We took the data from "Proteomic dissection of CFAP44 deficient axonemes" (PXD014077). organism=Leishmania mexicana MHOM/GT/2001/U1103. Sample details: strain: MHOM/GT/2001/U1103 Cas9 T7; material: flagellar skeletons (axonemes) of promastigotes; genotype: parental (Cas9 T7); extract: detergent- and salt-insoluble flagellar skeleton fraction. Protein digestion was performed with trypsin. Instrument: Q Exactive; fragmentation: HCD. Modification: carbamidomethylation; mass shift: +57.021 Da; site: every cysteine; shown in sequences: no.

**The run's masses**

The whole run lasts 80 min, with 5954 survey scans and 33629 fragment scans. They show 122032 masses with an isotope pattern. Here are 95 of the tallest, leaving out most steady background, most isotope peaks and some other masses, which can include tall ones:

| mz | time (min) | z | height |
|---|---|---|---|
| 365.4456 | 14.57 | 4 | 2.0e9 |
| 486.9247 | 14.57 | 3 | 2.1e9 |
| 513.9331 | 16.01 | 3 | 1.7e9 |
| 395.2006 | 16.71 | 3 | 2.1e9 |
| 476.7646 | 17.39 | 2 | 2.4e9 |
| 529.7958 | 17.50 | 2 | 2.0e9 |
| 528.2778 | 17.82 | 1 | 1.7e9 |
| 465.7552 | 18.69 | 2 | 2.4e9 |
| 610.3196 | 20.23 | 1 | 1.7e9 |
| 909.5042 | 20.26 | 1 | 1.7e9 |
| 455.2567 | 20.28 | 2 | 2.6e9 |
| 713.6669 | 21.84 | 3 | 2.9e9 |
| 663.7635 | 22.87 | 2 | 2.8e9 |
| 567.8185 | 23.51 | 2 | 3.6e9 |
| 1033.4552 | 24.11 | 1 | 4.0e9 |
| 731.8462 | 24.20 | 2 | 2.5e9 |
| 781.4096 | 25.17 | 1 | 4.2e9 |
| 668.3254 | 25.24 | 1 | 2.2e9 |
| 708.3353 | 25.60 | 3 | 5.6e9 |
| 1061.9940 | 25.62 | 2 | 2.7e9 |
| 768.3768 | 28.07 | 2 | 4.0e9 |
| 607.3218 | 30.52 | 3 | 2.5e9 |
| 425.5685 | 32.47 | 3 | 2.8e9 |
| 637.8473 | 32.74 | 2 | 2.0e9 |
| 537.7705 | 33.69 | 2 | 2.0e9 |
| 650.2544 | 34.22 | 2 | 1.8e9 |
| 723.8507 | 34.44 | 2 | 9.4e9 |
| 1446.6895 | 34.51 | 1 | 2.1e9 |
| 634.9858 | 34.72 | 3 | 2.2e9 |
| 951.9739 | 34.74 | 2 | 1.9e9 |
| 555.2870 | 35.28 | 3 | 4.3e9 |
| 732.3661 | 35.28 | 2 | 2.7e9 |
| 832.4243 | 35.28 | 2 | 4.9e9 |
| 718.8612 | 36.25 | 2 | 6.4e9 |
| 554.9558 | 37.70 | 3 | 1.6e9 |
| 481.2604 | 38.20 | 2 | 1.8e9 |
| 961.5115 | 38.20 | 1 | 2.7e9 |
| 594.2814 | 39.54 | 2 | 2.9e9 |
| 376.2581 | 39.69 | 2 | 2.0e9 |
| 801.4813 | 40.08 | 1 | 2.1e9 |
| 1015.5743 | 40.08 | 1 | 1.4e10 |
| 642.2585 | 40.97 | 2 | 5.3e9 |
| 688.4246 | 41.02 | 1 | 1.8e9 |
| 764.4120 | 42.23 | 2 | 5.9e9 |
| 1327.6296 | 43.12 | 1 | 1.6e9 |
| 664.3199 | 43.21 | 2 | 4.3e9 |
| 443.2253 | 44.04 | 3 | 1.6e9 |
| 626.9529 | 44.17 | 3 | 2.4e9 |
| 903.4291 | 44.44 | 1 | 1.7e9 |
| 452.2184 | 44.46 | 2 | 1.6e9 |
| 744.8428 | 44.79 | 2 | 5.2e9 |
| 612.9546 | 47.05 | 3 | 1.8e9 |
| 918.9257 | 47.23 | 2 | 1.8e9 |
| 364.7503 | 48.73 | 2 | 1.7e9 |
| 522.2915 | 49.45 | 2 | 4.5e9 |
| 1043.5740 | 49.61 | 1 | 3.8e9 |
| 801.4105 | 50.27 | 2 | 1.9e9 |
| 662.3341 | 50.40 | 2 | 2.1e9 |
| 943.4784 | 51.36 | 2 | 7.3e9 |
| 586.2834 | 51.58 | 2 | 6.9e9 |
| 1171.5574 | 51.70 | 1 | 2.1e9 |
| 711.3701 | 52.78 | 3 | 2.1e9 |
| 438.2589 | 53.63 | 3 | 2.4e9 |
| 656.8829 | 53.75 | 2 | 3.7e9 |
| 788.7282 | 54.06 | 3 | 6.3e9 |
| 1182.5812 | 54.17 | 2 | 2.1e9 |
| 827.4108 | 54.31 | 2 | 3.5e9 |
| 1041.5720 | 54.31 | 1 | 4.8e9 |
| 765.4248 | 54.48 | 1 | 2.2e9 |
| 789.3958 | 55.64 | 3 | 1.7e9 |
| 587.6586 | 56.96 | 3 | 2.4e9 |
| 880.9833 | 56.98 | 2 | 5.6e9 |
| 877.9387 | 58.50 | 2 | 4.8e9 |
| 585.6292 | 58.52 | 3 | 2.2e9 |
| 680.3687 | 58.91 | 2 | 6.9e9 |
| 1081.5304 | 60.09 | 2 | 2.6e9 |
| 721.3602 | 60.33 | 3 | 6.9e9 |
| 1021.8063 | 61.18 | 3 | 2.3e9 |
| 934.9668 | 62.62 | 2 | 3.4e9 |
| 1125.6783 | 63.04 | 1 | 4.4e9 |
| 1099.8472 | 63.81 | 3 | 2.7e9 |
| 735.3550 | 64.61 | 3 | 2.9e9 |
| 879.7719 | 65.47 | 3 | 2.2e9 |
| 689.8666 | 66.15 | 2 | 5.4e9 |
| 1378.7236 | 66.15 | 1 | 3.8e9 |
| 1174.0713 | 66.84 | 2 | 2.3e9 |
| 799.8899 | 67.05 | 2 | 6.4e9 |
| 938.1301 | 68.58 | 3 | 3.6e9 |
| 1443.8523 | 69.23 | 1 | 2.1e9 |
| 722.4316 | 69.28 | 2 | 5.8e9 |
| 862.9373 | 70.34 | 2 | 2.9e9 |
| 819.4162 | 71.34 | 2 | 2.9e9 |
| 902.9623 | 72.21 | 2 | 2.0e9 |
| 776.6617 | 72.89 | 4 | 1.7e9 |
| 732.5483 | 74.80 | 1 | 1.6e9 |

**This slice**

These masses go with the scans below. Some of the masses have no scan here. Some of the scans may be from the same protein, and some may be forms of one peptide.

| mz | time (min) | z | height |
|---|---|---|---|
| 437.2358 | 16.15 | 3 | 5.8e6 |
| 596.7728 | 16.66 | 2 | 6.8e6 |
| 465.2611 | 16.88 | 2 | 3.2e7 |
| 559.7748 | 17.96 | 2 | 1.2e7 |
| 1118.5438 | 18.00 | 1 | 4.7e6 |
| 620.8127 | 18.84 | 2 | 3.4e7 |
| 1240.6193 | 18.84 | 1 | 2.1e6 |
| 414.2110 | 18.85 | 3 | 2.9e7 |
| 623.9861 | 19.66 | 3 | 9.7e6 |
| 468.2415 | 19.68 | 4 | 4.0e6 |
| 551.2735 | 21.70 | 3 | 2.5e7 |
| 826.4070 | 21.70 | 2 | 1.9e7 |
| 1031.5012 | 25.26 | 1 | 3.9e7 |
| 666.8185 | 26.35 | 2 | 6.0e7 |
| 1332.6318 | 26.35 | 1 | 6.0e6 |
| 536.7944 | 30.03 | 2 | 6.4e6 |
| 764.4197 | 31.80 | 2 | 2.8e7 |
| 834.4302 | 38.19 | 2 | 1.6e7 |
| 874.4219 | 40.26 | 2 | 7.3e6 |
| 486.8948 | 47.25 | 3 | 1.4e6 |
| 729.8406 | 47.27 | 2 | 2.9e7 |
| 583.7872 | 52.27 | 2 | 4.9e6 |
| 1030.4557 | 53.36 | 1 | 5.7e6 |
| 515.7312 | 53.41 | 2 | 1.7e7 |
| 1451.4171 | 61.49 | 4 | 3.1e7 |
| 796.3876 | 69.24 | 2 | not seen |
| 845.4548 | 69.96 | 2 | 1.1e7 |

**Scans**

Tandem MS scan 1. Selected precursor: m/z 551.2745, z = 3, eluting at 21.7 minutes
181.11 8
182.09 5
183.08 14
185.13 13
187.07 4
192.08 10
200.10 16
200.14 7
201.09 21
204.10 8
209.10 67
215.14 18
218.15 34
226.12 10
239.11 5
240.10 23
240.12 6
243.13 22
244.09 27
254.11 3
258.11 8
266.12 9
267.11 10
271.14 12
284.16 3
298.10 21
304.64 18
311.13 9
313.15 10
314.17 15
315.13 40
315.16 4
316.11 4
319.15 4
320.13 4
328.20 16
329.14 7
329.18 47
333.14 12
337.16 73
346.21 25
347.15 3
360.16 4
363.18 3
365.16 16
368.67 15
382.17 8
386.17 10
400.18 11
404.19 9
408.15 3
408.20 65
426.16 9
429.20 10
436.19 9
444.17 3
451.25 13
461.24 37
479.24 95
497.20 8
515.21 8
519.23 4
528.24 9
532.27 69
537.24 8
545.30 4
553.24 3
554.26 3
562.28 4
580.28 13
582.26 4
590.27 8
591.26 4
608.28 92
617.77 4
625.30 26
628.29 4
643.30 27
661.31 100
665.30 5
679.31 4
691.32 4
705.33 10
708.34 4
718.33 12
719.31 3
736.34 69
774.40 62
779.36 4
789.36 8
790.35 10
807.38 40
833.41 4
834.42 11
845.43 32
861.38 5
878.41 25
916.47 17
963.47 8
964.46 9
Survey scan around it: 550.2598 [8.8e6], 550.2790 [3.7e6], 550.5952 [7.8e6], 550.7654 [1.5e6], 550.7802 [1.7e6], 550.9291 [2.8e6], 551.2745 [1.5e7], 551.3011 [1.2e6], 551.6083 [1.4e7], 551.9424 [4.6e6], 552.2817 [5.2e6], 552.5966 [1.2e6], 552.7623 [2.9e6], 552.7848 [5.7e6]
Peak labels: 181.11: a2, 183.08: int(AE-H2O), 185.13: int(AL), 187.07: int(AD), 200.10: int(QA), 200.14: y2-H2O, 201.09: int(AE), 209.10: b2, 215.14: int(LE-CO), 218.15: y2, 240.10: int(EQ-H2O), 240.12: b5++, 243.13: int(LE), 244.09: int(DQ), 258.11: int(EQ), 266.12: int(HQ), 271.14: int(QAA), 304.64: b6++, 311.13: int(AEQ-H2O), 314.17: int(ALE), 315.13: int(ADQ), 319.15: b3-H2O, 320.13: b3-NH3, 328.20: y3-H2O, 329.14: int(AEQ), 329.18: y3-NH3, 337.16: b3, 346.21: y3, 360.16: b7-NH3++, 368.67: b7++, 386.17: int(ADQA), 400.18: int(QAAE), 404.19: b8++, 408.20: b4, 429.20: int(LEAD), 444.17: int(EADQ), 461.24: y4, 479.24: b5, 532.27: y5, 580.28: a6, 590.27: b6-H2O, 591.26: b6-NH3, 608.28: b6, 643.30: y6-H2O, 661.31: y6, 708.34: a7, 718.33: b7-H2O, 719.31: b7-NH3, 736.34: b7, 774.40: y7, 789.36: b8-H2O, 790.35: b8-NH3, 807.38: b8, 845.43: y8, 861.38: b9-NH3, 878.41: b9, 916.47: y9
Match: AHQAAEQAALEADQAK (0.99)
From: EF-hand domain-containing protein (LMXM_09_0100, E9AML1)

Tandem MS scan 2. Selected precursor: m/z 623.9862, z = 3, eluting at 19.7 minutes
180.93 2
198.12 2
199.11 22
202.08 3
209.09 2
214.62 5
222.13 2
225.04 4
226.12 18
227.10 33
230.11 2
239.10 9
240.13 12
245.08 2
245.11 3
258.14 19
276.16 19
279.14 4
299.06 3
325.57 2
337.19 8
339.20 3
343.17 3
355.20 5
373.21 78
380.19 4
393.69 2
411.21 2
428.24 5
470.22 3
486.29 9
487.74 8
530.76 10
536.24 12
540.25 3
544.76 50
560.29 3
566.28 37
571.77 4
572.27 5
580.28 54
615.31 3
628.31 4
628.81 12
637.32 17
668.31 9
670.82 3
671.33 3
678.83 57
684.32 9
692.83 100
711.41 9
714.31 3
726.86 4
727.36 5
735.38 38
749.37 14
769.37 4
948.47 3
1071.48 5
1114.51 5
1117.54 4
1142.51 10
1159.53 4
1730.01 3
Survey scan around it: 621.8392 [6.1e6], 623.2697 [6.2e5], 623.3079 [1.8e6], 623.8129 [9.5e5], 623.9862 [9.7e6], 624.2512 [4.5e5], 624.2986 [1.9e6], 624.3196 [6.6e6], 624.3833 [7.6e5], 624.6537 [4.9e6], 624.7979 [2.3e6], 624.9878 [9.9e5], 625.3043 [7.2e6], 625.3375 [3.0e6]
Peak labels: 198.12: int(PQ-CO), 199.11: int(PE-CO), 202.08: int(SN), 209.09: int(PE-H2O), 214.62: b3++, 226.12: int(PQ), 227.10: int(PE), 230.11: int(QT), 258.14: y2-H2O, 276.16: y2, 279.14: b4++, 339.20: int(PQL), 343.17: b5++, 355.20: y3-H2O, 373.21: y3, 393.69: b6++, 411.21: b3-NH3, 428.24: b3, 486.29: y4, 487.74: b8++, 536.24: b9-NH3++, 540.25: b4-NH3, 544.76: b9++, 571.77: b10-NH3++, 572.27: b10-NH3++ iso1, 580.28: b10++, 628.81: b11++, 668.31: b5-NH3, 684.32: b12-NH3++, 692.83: b12++, 711.41: y6, 749.37: b13++, 769.37: b6-NH3, 1071.48: b9-NH3, 1142.51: b10-NH3, 1159.53: b10
Match: RRDEQTTSNAPQLPEK (0.99)
From: Serine/threonine-protein phosphatase (LMXM_05_0100, E9AKB4)

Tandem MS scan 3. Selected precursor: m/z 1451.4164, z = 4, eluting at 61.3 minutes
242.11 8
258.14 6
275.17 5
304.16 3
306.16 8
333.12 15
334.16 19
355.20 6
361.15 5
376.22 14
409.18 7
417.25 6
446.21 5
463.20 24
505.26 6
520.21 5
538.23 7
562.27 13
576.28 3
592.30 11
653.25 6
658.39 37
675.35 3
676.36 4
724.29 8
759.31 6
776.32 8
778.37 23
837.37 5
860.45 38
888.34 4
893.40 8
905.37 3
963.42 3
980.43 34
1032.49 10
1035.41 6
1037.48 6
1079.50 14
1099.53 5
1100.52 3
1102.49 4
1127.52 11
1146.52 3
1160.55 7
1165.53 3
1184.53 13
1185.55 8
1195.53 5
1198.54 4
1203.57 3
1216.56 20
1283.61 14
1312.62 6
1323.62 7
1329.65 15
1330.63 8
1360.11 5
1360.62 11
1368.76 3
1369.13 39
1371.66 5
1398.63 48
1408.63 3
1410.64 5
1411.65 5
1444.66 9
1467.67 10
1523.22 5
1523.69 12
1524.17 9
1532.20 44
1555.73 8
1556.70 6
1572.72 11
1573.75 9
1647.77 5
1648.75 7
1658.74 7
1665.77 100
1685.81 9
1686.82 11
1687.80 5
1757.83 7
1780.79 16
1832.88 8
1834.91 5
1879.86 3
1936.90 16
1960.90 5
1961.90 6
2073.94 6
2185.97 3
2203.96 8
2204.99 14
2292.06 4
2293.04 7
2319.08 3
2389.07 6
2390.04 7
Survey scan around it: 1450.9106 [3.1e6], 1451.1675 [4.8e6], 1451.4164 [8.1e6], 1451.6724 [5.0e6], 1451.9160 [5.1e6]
Peak labels: none
Match: no peptide assigned

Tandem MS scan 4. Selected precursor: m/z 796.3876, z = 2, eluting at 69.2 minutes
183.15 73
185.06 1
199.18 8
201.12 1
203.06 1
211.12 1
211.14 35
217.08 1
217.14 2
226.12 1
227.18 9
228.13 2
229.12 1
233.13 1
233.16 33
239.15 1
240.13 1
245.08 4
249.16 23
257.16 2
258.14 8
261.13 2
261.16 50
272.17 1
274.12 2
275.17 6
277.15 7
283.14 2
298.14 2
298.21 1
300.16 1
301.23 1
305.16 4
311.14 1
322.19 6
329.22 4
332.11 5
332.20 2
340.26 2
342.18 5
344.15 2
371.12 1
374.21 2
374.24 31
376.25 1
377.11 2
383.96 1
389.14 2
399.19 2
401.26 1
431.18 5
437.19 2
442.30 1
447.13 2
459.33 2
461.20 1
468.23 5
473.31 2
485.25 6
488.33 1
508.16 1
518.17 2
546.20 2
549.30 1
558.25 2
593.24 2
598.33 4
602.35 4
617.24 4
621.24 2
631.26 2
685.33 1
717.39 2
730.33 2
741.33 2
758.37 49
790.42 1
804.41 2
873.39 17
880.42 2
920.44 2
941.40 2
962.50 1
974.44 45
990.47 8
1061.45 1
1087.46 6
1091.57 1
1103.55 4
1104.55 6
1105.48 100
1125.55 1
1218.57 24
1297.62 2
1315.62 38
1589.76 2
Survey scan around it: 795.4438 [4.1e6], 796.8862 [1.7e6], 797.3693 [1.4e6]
Peak labels: 183.15: int(PI-CO), 211.14: int(PI), 217.08: int(TD), 249.16: a2, 274.12: int(CL), 277.15: b2, 283.14: int(YF-CO), 305.16: y2-NH3, 311.14: int(YF), 322.19: y2, 342.18: int(PIM), 374.21: b3, 377.11: int(TDC), 437.19: int(CLY), 468.23: y3-NH3, 485.25: y3, 598.33: y4, 741.33: y5-NH3, 758.37: y5, 873.39: y6, 974.44: y7, 1087.46: y8-H2O, 1105.48: y8, 1218.57: y9, 1315.62: y10
Match: LYPIMTDCLYFR (0.99)
From: EF-hand domain-containing protein (LMXM_09_0100, E9AML1)
Probable co-eluting peptide: IFLLLADSDEVVQK, 2+, precursor 795.44. Ions: 261.16: b2, 275.17: y2, 374.24: b3, 473.31: y4, 804.41: y7, 990.47: y9

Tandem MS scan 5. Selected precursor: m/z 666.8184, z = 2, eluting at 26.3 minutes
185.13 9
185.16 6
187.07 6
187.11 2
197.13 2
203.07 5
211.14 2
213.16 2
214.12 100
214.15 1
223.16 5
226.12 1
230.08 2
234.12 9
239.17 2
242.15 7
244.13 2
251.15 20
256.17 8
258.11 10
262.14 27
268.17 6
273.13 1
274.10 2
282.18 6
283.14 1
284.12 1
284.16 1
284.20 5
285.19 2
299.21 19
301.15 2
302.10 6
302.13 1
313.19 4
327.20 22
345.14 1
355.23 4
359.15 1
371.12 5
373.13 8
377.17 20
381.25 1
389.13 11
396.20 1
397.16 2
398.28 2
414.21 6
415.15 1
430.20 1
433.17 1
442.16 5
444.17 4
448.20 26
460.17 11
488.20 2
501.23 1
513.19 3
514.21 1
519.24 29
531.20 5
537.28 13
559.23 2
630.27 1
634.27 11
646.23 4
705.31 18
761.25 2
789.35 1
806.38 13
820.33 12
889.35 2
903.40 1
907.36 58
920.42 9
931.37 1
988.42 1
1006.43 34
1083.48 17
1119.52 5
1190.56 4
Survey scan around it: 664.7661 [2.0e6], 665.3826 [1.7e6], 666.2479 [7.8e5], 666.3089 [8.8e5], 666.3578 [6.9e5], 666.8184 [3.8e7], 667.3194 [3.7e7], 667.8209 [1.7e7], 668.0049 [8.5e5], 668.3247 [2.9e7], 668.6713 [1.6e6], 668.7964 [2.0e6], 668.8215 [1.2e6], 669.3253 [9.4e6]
Peak labels: 185.13: int(AL), 185.16: int(LV-CO), 187.07: int(DA), 187.11: int(VS), 203.07: int(SD), 213.16: int(LV), 214.12: b3, 244.13: y2-H2O, 256.17: int(AAL), 258.11: int(ADA), 262.14: y2, 274.10: int(SDA), 284.20: int(ALV), 299.21: a4, 302.10: int(DAD), 327.20: b4, 355.23: int(AALV), 359.15: y3-H2O, 373.13: int(DADA), 377.17: y3, 389.13: int(SDAD), 430.20: y4-H2O, 448.20: y4, 501.23: y5-H2O, 519.24: y5, 634.27: y6, 705.31: y7, 820.33: y8, 889.35: y9-H2O, 907.36: y9, 988.42: y10-H2O, 1006.43: y10, 1119.52: y11, 1190.56: y12
Match: AAALVSDADAADDK (0.99)
From: EF-hand domain-containing protein (LMXM_09_0100, E9AML1)

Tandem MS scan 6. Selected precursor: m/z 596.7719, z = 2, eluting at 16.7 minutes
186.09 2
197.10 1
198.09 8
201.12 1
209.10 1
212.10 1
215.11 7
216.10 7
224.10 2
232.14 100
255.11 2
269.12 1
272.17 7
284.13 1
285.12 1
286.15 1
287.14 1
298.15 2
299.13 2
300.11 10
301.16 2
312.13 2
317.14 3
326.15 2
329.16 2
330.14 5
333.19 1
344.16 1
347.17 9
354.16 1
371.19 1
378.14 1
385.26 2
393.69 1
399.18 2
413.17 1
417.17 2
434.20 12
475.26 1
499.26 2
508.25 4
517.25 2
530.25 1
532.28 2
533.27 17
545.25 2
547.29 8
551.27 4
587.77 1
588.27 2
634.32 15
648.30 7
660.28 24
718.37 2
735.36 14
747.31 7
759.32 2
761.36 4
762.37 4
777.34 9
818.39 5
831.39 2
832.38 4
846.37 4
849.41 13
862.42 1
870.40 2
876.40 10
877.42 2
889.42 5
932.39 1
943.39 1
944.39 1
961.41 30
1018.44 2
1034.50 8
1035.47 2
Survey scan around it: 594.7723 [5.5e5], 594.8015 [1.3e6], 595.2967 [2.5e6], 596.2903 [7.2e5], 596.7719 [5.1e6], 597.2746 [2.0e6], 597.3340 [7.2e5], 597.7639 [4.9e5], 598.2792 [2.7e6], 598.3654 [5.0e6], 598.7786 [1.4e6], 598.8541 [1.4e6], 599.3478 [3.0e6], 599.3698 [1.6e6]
Peak labels: 215.11: y2-NH3, 232.14: y2, 300.11: b2-NH3, 317.14: b2, 329.16: y3-H2O, 330.14: y3-NH3, 347.17: y3, 399.18: b3-NH3, 517.25: a4, 533.27: y5, 545.25: b4, 587.77: precursor-H2O++, 588.27: precursor-H2O++ iso1, 648.30: y6, 660.28: b5, 747.31: b6, 759.32: y7-H2O, 777.34: y7, 818.39: a7, 846.37: b7, 876.40: y8, 943.39: b8-H2O, 944.39: b8-H2O iso1, 961.41: b8
Match: CRVEDSVDGR (0.99)
From: Serine/threonine-protein phosphatase (LMXM_05_0100, E9AKB4)

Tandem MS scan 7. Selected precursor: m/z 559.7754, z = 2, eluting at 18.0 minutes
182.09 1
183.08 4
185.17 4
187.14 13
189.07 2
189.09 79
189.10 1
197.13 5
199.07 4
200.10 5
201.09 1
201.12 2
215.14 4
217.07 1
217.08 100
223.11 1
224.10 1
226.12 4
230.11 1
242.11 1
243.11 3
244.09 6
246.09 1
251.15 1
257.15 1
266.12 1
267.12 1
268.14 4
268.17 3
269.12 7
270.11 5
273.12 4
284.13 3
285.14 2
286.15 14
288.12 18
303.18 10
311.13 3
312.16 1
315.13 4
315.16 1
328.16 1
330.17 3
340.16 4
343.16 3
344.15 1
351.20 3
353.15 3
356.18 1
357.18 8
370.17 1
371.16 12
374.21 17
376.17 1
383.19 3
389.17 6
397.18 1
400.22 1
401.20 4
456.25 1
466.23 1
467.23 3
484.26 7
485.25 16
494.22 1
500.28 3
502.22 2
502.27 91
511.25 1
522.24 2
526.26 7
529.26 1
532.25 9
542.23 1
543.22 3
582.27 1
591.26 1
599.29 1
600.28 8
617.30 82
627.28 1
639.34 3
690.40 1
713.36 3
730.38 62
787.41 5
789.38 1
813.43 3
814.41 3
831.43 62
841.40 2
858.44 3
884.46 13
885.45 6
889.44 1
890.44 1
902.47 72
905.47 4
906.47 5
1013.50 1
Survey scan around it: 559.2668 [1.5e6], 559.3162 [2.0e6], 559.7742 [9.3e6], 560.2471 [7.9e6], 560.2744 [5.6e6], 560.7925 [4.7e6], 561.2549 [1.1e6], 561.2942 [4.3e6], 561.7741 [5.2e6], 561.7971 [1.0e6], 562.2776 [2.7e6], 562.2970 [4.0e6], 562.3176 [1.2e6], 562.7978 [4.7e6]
Peak labels: 183.08: int(EA-H2O), 187.14: int(TL-CO), 189.09: a2, 197.13: int(TL-H2O), 199.07: b2-H2O, 200.10: int(QA), 201.09: int(EA), 215.14: int(TL), 217.08: b2, 244.09: int(DQ), 270.11: b3-H2O, 286.15: y2-NH3, 288.12: b3, 303.18: y2, 312.16: int(TLD-H2O), 315.13: int(DQA), 328.16: int(QAQ), 330.17: int(TLD), 357.18: y3-NH3, 371.16: b4-H2O, 374.21: y3, 389.17: b4, 401.20: int(ATLD), 484.26: y4-H2O, 485.25: y4-NH3, 502.27: y4, 599.29: y5-H2O, 600.28: y5-NH3, 617.30: y5, 713.36: y6-NH3, 730.38: y6, 813.43: y7-H2O, 814.41: y7-NH3, 831.43: y7, 884.46: y8-H2O, 885.45: y8-NH3, 902.47: y8, 1013.50: y9-H2O
Match: SEATLDQAQR (0.99)
From: EF-hand domain-containing protein (LMXM_09_0100, E9AML1)

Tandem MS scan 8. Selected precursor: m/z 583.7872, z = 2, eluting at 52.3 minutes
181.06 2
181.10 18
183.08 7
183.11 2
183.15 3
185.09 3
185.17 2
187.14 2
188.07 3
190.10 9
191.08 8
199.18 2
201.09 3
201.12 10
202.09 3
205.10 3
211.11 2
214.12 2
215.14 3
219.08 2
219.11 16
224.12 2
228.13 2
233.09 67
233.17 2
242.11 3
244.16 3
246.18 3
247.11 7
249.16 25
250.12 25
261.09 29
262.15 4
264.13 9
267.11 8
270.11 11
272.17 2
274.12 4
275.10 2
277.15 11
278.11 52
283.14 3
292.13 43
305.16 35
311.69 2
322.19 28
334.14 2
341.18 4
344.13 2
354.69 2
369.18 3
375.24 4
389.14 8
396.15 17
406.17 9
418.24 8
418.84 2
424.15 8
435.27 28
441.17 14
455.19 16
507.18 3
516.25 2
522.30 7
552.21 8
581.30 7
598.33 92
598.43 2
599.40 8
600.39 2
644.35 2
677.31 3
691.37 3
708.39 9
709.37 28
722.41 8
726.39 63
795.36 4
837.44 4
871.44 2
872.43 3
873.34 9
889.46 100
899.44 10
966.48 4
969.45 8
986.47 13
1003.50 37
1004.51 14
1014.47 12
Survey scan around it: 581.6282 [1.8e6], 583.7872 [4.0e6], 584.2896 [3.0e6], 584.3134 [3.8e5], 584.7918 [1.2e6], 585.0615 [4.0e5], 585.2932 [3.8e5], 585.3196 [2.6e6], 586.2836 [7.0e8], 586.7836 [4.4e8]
Peak labels: 249.16: int(YI-CO), 250.12: a2, 261.09: b2-NH3, 264.13: int(YQ-CO), 277.15: int(YI), 278.11: b2, 292.13: int(YQ), 305.16: y2-NH3, 322.19: y2, 406.17: int(NYQ), 418.24: y3-NH3, 424.15: b3-NH3, 435.27: y3, 455.19: int(YQY), 552.21: b4-NH3, 581.30: y4-NH3, 598.33: y4, 709.37: y5-NH3, 726.39: y5, 872.43: y6-NH3, 889.46: y6, 986.47: y7-NH3, 1003.50: y7
Match: YNYQYIFR (0.99)
From: Serine/threonine-protein phosphatase (LMXM_05_0100, E9AKB4)

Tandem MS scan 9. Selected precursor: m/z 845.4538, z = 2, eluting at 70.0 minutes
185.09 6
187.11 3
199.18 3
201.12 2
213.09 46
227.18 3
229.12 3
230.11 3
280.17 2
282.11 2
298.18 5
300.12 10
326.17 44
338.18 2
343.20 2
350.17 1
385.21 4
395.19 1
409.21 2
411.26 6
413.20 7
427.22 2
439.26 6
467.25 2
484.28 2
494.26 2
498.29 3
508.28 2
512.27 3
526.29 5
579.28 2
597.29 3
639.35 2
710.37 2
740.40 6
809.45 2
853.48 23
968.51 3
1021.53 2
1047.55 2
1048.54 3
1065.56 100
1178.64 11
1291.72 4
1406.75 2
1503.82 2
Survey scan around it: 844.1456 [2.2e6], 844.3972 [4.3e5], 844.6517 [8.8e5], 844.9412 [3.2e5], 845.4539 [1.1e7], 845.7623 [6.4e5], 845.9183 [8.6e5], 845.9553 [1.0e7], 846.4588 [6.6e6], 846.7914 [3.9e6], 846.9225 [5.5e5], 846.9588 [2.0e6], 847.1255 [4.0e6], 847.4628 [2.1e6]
Peak labels: 185.09: int(SP), 187.11: b2, 199.18: int(LL-CO), 201.12: int(DL-CO), 213.09: int(PD), 227.18: int(LL), 229.12: int(DL), 282.11: int(SPD-H2O), 300.12: int(SPD), 326.17: int(PDL), 338.18: y2, 413.20: int(SPDL), 427.22: int(PDIT), 439.26: int(PDLL), 484.28: a5, 494.26: b5-H2O, 512.27: b5, 639.35: y5, 740.40: y6, 853.48: y7, 968.51: y8, 1047.55: y9-H2O, 1048.54: y9-NH3, 1065.56: y9, 1178.64: y10, 1291.72: y11, 1406.75: y12, 1503.82: y13
Match: VSPDLLPDITSTIYR (0.99)
From: Serine/threonine-protein phosphatase (LMXM_05_0100, E9AKB4)

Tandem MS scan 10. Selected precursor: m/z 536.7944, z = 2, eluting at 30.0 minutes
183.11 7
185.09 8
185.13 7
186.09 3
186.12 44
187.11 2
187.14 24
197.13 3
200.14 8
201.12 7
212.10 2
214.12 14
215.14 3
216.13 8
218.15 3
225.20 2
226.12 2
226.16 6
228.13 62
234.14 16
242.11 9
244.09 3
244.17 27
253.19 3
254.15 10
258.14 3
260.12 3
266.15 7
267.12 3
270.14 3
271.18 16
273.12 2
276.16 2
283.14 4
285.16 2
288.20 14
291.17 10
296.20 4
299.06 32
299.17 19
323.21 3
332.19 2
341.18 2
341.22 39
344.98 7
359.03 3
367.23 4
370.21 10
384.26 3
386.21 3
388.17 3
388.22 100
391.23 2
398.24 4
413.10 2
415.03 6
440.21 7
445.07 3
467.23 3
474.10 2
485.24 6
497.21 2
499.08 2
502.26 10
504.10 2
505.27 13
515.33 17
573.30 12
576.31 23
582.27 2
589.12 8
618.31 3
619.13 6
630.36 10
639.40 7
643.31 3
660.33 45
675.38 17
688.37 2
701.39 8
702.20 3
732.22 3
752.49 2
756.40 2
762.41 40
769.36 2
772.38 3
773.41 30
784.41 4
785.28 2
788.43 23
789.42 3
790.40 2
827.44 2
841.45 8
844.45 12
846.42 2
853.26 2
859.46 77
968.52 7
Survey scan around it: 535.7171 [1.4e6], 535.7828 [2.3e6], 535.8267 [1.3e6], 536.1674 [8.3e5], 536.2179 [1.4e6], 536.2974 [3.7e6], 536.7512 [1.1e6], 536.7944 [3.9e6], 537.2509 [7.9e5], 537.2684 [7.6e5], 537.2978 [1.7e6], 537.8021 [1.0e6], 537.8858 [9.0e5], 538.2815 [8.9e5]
Peak labels: 200.14: a3, 216.13: y2-H2O, 228.13: b3, 234.14: y2, 242.11: int(PGS), 271.18: a4, 273.12: int(SAN), 291.17: y3, 299.17: b4, 370.21: y4-H2O, 388.22: y4, 485.24: y5-NH3, 502.26: y5, 573.30: y6, 643.31: y7-NH3, 660.33: y7, 773.41: y8, 844.45: y9
Match: GGLALSANPGSK via the M+1 peak (0.90)
Probable co-eluting peptide: NVASADQVLR, 2+, precursor 536.79. Ions: 214.12: b2, 285.16: b3, 288.20: y2, 515.33: y4, 630.36: y5, 701.39: y6, 788.43: y7, 859.46: y8

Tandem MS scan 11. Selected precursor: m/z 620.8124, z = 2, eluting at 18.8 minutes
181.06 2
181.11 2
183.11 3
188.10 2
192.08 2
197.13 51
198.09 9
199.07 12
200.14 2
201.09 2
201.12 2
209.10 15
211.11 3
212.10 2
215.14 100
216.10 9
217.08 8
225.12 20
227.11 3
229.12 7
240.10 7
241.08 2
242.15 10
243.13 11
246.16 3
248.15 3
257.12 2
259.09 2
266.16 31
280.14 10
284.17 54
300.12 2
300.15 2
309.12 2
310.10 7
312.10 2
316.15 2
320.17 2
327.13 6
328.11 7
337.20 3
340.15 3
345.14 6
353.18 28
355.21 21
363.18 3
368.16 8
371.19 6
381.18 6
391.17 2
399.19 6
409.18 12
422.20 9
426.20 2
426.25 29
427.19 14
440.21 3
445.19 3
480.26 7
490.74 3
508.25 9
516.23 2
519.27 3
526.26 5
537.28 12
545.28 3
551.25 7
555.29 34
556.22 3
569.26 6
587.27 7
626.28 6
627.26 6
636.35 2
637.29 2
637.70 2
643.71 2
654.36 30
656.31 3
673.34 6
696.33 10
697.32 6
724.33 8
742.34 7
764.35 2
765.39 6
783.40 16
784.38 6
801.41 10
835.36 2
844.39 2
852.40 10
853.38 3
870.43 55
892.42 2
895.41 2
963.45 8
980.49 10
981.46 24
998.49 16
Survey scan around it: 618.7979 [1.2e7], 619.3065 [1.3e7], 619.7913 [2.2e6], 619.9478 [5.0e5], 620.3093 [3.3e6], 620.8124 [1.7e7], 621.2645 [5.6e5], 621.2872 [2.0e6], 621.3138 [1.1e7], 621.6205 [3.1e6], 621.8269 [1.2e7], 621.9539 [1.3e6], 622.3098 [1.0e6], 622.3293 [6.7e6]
Peak labels: 181.11: int(AH-CO), 188.10: int(QS-CO), 198.09: int(QS-H2O), 199.07: int(SE-H2O), 201.09: int(EA), 201.12: int(EV-CO), 209.10: int(AH), 211.11: int(EV-H2O), 215.14: a2, 216.10: int(QS), 217.08: int(SE), 225.12: b2-H2O, 229.12: int(EV), 242.15: int(IQ), 243.13: b2, 266.16: y2-H2O, 280.14: int(AAH), 284.17: y2, 300.15: int(VEA), 316.15: int(SEV), 327.13: int(QSE-H2O), 337.20: y3-H2O, 345.14: int(QSE), 353.18: b3-H2O, 355.21: y3, 371.19: b3, 409.18: int(EAAH), 426.25: y4, 440.21: b4-H2O, 445.19: int(SEVE), 490.74: y9-H2O++, 537.28: y5-H2O, 555.29: y5, 569.26: b5-H2O, 587.27: b5, 636.35: y6-H2O, 654.36: y6, 765.39: y7-H2O, 783.40: y7, 870.43: y8, 980.49: y9-H2O, 981.46: y9-NH3, 998.49: y9
Match: EIQSEVEAAHK (0.99)
From: EF-hand domain-containing protein (LMXM_09_0100, E9AML1)

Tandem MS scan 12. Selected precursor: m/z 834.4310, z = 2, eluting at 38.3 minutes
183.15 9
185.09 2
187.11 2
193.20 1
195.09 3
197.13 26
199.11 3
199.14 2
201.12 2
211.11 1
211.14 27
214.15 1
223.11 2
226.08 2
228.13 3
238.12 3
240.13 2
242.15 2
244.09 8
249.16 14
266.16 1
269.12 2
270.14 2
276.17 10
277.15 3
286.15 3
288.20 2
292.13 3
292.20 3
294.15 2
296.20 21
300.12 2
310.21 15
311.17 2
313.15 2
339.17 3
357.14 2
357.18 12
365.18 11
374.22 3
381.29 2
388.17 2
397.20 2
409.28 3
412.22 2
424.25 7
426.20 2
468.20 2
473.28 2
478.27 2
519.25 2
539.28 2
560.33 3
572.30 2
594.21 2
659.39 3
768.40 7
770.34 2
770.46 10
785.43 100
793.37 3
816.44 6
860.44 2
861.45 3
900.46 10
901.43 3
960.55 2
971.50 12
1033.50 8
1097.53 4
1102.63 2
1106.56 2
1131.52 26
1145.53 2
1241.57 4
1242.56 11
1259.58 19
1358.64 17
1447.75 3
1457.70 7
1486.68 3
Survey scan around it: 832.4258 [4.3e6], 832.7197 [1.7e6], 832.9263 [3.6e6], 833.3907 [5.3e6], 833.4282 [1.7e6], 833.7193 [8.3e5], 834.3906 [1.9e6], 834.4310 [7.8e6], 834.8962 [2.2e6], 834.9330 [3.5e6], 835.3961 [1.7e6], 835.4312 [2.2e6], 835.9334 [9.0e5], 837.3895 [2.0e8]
Peak labels: 183.15: a2, 197.13: int(PV), 199.11: int(PT), 199.14: int(VV), 211.14: b2, 228.13: int(VQ), 286.15: y2-NH3, 292.20: b3-H2O, 296.20: int(PVV), 310.21: b3, 313.15: int(PTN), 374.22: y3, 381.29: a4, 409.28: b4, 412.22: int(PTNV), 424.25: int(PVVQ), 473.28: y4, 768.40: b7, 785.43: y7, 900.46: y8, 971.50: y9, 1131.52: y10, 1241.57: y11-H2O, 1242.56: y11-NH3, 1259.58: y11, 1358.64: y12, 1457.70: y13
Match: IPVVQCADPTNVAQR (0.99)
From: Serine/threonine-protein phosphatase (LMXM_05_0100, E9AKB4)

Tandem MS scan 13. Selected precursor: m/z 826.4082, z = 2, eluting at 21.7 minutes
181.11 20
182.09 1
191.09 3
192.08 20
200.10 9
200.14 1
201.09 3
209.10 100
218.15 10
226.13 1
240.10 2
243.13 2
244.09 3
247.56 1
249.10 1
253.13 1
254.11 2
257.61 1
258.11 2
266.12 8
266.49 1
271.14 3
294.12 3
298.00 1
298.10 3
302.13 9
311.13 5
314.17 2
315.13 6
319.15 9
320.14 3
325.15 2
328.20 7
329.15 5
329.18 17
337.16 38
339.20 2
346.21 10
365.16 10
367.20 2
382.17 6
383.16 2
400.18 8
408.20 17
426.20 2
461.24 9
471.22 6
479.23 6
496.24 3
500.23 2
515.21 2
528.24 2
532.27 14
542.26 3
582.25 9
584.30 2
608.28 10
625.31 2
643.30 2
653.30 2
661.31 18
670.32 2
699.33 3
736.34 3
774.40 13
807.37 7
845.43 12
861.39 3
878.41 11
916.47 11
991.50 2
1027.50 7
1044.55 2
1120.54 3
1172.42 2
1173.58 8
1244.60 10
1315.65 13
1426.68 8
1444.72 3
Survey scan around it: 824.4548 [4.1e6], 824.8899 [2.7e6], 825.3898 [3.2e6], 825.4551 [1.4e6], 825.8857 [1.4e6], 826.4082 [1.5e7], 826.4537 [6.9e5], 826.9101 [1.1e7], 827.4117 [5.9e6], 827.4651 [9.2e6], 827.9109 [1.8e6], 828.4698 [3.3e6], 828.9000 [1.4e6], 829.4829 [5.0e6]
The same neutral mass as scan 1, at another charge and at about the same time. Shared peaks include that scan's y2, y3, y4, y5, y6, y7, y8 and y9.
Peak labels: 181.11: a2, 191.09: b2-H2O, 200.10: int(QA), 200.14: y2-H2O, 201.09: int(AE), 209.10: b2, 218.15: y2, 240.10: int(EQ-H2O), 243.13: int(LE), 244.09: int(DQ), 258.11: int(EQ), 266.12: int(HQ), 271.14: int(QAA), 311.13: int(AEQ-H2O), 314.17: int(ALE), 315.13: int(ADQ), 319.15: b3-H2O, 320.14: b3-NH3, 328.20: y3-H2O, 329.15: int(AEQ), 329.18: y3-NH3, 337.16: b3, 346.21: y3, 400.18: int(QAAE), 408.20: b4, 461.24: y4, 479.23: b5, 496.24: b10++, 532.27: y5, 608.28: b6, 643.30: y6-H2O, 661.31: y6, 736.34: b7, 774.40: y7, 807.37: b8, 845.43: y8, 861.39: b9-NH3, 878.41: b9, 916.47: y9, 991.50: b10, 1027.50: y10-NH3, 1044.55: y10, 1120.54: b11, 1173.58: y11, 1244.60: y12, 1315.65: y13, 1426.68: y14-NH3
Match: AHQAAEQAALEADQAK (0.99)
From: EF-hand domain-containing protein (LMXM_09_0100, E9AML1)

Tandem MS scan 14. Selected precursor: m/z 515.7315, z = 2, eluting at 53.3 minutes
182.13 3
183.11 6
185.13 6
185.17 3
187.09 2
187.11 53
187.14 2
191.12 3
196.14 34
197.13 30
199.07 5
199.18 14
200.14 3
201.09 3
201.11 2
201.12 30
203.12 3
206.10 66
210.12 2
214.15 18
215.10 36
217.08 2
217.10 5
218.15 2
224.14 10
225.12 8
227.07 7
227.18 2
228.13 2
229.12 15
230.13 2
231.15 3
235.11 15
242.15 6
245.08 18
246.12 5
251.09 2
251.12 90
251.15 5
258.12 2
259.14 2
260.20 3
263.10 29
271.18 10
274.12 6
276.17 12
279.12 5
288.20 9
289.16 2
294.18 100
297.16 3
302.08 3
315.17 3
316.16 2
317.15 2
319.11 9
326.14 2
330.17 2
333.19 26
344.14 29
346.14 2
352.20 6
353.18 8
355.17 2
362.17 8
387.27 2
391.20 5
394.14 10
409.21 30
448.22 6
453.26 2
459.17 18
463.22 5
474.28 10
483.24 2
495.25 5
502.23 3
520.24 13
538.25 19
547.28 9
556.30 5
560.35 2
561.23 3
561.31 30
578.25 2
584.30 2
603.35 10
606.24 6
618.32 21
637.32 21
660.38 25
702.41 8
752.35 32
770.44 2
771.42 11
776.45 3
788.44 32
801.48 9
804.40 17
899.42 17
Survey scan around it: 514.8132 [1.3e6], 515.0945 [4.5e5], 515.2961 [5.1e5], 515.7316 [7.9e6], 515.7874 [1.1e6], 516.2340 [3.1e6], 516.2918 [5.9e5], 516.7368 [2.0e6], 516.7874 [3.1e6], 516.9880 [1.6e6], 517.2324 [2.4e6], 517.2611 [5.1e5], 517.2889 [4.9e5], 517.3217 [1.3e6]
Peak labels: 251.12: a2, 276.17: y2-H2O, 279.12: b2, 294.18: y2, 326.14: int(DVE-H2O), 344.14: int(DVE), 362.17: int(FDV), 391.20: y3-H2O, 394.14: b3, 409.21: y3, 459.17: int(DVED), 520.24: y4-H2O, 538.25: y4, 637.32: y5, 752.35: y6, 899.42: y7
Match: MFDVEDFK (0.99)
From: EF-hand domain-containing protein (LMXM_09_0100, E9AML1)
Probable co-eluting peptide: DIVVSELVR, 2+, precursor 515.30. Ions: 229.12: b2, 387.27: y3, 603.35: y5, 702.41: y6, 801.48: y7

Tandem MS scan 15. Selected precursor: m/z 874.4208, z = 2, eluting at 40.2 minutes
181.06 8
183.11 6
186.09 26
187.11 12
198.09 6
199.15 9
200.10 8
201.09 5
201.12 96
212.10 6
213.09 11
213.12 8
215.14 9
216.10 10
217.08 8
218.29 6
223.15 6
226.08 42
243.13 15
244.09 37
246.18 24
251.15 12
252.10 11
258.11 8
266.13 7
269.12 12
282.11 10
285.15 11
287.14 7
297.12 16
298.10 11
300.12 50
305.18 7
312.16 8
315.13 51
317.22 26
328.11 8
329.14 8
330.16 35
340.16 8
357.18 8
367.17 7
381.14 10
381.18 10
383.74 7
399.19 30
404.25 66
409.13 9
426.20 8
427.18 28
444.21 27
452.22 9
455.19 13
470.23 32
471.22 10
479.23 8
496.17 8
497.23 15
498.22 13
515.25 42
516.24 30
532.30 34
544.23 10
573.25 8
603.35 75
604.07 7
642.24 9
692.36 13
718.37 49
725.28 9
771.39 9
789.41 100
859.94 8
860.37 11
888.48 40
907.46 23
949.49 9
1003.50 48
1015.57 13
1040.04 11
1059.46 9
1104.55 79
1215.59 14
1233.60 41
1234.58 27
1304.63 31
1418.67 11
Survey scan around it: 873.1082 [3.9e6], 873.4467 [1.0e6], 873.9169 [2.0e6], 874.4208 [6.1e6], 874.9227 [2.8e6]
Peak labels: 183.11: b2-H2O, 186.09: int(NA), 198.09: int(QS-H2O), 200.10: int(AQ), 201.09: int(AE), 201.12: b2, 215.14: int(LE-CO), 216.10: int(QS), 217.08: int(TD), 226.08: int(EN-H2O), 243.13: int(LE), 244.09: int(EN), 246.18: y2, 258.11: int(ADA), 269.12: int(AQS-H2O), 287.14: int(AQS), 297.12: int(ENA-H2O), 312.16: b3-H2O, 315.13: int(ENA), 317.22: y3, 330.16: b3, 357.18: int(LEN), 404.25: y4, 426.20: b4-H2O, 427.18: b4-NH3, 444.21: b4, 497.23: b5-H2O, 498.22: b5-NH3, 515.25: b5, 532.30: y5, 603.35: y6, 718.37: y7, 789.41: y8, 860.37: b8, 888.48: y9, 1003.50: y10, 1104.55: y11, 1215.59: y12-H2O, 1233.60: y12, 1304.63: y13, 1418.67: y14
Match: SLENAETDVADAQSAVK (0.99)
From: EF-hand domain-containing protein (LMXM_09_0100, E9AML1)

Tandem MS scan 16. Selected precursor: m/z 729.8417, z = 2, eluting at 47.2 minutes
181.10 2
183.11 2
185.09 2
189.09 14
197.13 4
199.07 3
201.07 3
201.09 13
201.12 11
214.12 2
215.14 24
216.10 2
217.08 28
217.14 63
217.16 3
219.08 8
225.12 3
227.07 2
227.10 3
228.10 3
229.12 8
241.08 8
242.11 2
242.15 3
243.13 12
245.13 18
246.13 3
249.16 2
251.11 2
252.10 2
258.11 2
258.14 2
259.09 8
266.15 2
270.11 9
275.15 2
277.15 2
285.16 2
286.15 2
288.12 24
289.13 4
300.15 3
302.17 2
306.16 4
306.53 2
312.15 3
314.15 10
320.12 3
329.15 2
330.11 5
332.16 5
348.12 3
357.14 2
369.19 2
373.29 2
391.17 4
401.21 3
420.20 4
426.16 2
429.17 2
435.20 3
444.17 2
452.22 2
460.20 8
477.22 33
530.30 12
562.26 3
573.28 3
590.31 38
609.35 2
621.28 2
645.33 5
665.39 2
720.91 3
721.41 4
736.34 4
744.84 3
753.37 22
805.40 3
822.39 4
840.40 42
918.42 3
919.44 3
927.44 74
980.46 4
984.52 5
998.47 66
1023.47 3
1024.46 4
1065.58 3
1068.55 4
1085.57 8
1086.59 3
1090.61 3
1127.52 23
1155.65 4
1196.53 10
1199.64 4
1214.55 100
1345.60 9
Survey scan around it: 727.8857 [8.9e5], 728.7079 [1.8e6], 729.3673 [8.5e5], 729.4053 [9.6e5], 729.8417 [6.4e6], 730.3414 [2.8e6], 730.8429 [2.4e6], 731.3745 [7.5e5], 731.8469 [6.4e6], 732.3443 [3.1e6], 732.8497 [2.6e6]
Peak labels: 189.09: int(SE-CO), 199.07: int(SE-H2O), 201.07: int(MS-H2O), 201.09: int(EA), 217.08: int(SE), 217.14: a2, 219.08: int(MS), 245.13: b2, 249.16: int(YL-CO), 270.11: int(SEA-H2O), 277.15: int(YL), 285.16: int(LGN), 288.12: int(SEA), 289.13: y2-NH3, 306.16: y2, 314.15: b3-H2O, 330.11: int(MSE-H2O), 332.16: b3, 348.12: int(MSE), 420.20: y3, 460.20: y4-NH3, 477.22: y4, 573.28: y5-NH3, 590.31: y5, 736.34: y6-NH3, 753.37: y6, 822.39: y7-H2O, 840.40: y7, 927.44: y8, 980.46: y9-H2O, 998.47: y9, 1127.52: y10, 1196.53: y11-H2O, 1214.55: y11, 1345.60: y12
Match: LMSEASSYLGNMR (0.99)
From: EF-hand domain-containing protein (LMXM_09_0100, E9AML1)

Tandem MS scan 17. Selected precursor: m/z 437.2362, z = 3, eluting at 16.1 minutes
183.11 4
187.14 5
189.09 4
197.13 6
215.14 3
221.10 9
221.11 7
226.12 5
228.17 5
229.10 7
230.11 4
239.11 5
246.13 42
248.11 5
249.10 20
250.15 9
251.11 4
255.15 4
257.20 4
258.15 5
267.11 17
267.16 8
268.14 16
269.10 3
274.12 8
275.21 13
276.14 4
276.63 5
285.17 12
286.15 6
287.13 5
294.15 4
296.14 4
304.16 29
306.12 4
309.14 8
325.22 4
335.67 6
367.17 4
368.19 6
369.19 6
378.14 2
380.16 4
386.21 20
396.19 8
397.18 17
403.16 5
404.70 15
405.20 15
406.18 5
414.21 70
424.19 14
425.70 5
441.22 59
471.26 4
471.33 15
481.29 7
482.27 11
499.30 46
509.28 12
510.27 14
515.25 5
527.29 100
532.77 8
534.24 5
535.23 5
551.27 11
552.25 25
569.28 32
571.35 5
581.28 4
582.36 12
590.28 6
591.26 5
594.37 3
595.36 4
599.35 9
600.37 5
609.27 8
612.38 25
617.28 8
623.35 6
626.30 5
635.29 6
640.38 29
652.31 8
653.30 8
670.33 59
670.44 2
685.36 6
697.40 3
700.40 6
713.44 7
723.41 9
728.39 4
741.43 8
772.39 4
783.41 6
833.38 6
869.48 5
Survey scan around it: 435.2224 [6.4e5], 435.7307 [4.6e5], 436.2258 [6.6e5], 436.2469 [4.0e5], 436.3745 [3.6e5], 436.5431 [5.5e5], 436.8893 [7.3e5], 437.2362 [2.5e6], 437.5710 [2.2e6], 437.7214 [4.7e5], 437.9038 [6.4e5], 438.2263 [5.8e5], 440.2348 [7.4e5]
Peak labels: 187.14: int(IT-CO), 197.13: int(IT-H2O), 215.14: int(IT), 221.11: y3++, 230.11: int(TQ), 239.11: int(HE-CO), 249.10: int(HE-H2O), 255.15: b4-H2O++, 267.11: int(HE), 267.16: b2-H2O, 268.14: b2-NH3, 276.14: y4-H2O++, 276.63: y4-NH3++, 285.17: b2, 286.15: y2-H2O, 287.13: y2-NH3, 304.16: y2, 335.67: y5++, 367.17: int(TQH), 386.21: a3, 397.18: b3-NH3, 414.21: b3, 424.19: y3-NH3, 441.22: y3, 499.30: a4, 509.28: b4-H2O, 510.27: b4-NH3, 527.29: b4, 551.27: y4-H2O, 552.25: y4-NH3, 569.28: y4, 612.38: a5, 623.35: b5-NH3, 640.38: b5, 652.31: y5-H2O, 653.30: y5-NH3, 670.33: y5, 723.41: b6-H2O, 741.43: b6, 783.41: y6, 869.48: b7
Match: QRELITQHER (0.99)
From: EF-hand domain-containing protein (LMXM_09_0100, E9AML1)

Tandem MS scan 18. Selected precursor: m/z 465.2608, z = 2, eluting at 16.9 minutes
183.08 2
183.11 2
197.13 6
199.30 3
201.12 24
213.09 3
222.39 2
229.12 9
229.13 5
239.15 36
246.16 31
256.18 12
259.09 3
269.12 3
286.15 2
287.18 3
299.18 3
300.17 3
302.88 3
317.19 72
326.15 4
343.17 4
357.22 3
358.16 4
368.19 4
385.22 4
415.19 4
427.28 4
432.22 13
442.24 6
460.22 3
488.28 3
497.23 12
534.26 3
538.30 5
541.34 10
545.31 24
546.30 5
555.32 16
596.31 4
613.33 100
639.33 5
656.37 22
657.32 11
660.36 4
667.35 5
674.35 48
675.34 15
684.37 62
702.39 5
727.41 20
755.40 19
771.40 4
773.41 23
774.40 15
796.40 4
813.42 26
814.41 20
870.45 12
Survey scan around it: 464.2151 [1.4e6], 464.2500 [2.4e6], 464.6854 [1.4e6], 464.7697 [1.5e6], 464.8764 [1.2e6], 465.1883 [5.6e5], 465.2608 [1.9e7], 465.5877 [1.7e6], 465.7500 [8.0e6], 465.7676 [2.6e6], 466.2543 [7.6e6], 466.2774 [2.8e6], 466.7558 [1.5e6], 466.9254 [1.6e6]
Peak labels: 201.12: int(LD-CO), 229.12: int(LD), 229.13: y2-NH3, 239.15: b2-NH3, 246.16: y2, 256.18: b2, 300.17: y3-NH3, 317.19: y3, 357.22: a3, 358.16: int(ELD), 368.19: b3-NH3, 385.22: b3, 415.19: y4-NH3, 432.22: y4, 545.31: y5, 596.31: b5-NH3, 613.33: b5, 656.37: a6, 657.32: y6-NH3, 667.35: b6-NH3, 674.35: y6, 684.37: b6, 727.41: a7, 755.40: b7, 813.42: y7-NH3
Match: VRELDAAR (0.99)
From: EF-hand domain-containing protein (LMXM_09_0100, E9AML1)

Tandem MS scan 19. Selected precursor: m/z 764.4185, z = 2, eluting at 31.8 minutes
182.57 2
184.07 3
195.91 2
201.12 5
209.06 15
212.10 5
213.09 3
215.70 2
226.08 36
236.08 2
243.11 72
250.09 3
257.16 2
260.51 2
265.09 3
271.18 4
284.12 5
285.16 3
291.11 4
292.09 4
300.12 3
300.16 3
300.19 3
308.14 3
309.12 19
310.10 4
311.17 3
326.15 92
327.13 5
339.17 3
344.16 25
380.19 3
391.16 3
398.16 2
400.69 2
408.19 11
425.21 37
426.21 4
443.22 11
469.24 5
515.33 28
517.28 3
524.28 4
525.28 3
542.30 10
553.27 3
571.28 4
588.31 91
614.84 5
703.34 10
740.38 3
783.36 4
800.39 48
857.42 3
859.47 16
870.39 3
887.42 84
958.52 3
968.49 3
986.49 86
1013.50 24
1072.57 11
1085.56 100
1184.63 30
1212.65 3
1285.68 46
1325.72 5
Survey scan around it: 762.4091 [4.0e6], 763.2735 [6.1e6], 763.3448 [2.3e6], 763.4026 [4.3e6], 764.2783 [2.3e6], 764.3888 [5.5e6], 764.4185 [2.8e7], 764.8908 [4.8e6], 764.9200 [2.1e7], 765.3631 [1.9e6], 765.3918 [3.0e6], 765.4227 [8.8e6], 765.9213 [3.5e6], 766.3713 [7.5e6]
Peak labels: 271.18: y2-NH3, 300.16: b3, 515.33: y4, 553.27: b5-NH3, 571.28: b11++, 614.84: y11++, 859.47: y8, 958.52: y9, 1013.50: b10, 1072.57: y10, 1325.72: y12-H2O
Match: LADRNVASADQVLR (0.85)
From: EF-hand domain-containing protein (LMXM_09_0100, E9AML1)

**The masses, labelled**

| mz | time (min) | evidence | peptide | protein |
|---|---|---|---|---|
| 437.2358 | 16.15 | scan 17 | QRELITQHER | EF-hand domain-containing protein (E9AML1) |
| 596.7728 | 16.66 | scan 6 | CRVEDSVDGR | Serine/threonine-protein phosphatase (E9AKB4) |
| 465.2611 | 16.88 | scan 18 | VRELDAAR | EF-hand domain-containing protein (E9AML1) |
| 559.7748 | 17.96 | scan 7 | SEATLDQAQR | EF-hand domain-containing protein (E9AML1) |
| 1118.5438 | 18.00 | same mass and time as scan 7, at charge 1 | SEATLDQAQR | EF-hand domain-containing protein (E9AML1) |
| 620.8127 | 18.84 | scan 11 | EIQSEVEAAHK | EF-hand domain-containing protein (E9AML1) |
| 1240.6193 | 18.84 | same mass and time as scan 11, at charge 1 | EIQSEVEAAHK | EF-hand domain-containing protein (E9AML1) |
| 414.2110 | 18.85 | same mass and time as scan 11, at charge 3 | EIQSEVEAAHK | EF-hand domain-containing protein (E9AML1) |
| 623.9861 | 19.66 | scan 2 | RRDEQTTSNAPQLPEK | Serine/threonine-protein phosphatase (E9AKB4) |
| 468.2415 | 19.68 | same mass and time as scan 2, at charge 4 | RRDEQTTSNAPQLPEK | Serine/threonine-protein phosphatase (E9AKB4) |
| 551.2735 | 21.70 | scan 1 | AHQAAEQAALEADQAK | EF-hand domain-containing protein (E9AML1) |
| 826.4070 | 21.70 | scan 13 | AHQAAEQAALEADQAK | EF-hand domain-containing protein (E9AML1) |
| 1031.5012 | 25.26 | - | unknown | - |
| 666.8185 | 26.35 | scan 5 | AAALVSDADAADDK | EF-hand domain-containing protein (E9AML1) |
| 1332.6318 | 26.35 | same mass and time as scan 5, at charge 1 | AAALVSDADAADDK | EF-hand domain-containing protein (E9AML1) |
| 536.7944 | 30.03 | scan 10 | GGLALSANPGSK via the M+1 peak | - |
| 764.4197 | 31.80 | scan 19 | LADRNVASADQVLR | EF-hand domain-containing protein (E9AML1) |
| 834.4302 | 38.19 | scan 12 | IPVVQCADPTNVAQR | Serine/threonine-protein phosphatase (E9AKB4) |
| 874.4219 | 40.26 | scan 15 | SLENAETDVADAQSAVK | EF-hand domain-containing protein (E9AML1) |
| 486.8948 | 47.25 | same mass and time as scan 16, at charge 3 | LMSEASSYLGNMR | EF-hand domain-containing protein (E9AML1) |
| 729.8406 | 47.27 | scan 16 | LMSEASSYLGNMR | EF-hand domain-containing protein (E9AML1) |
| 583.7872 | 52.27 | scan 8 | YNYQYIFR | Serine/threonine-protein phosphatase (E9AKB4) |
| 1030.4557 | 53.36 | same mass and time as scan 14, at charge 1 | MFDVEDFK | EF-hand domain-containing protein (E9AML1) |
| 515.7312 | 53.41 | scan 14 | MFDVEDFK | EF-hand domain-containing protein (E9AML1) |
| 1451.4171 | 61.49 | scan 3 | unknown | - |
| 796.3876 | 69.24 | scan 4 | LYPIMTDCLYFR | EF-hand domain-containing protein (E9AML1) |
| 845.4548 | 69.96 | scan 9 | VSPDLLPDITSTIYR | Serine/threonine-protein phosphatase (E9AKB4) |

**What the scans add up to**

- Scans 1, 4, 5, 7, 11, 13, 14, 15, 16, 17, 18 and 19: 11 peptides of EF-hand domain-containing protein (LMXM_09_0100, E9AML1). These scans cover residues 192-199, 240-251, 264-301, 370-383, 401-416, 442-455, 493-500, 523-532 and 555-567 of its 582 residues.
- Scans 2, 6, 8, 9 and 12: 5 peptides of Serine/threonine-protein phosphatase (LMXM_05_0100, E9AKB4). These scans cover residues 70-79, 135-149, 176-191, 486-500 and 547-554 of its 637 residues.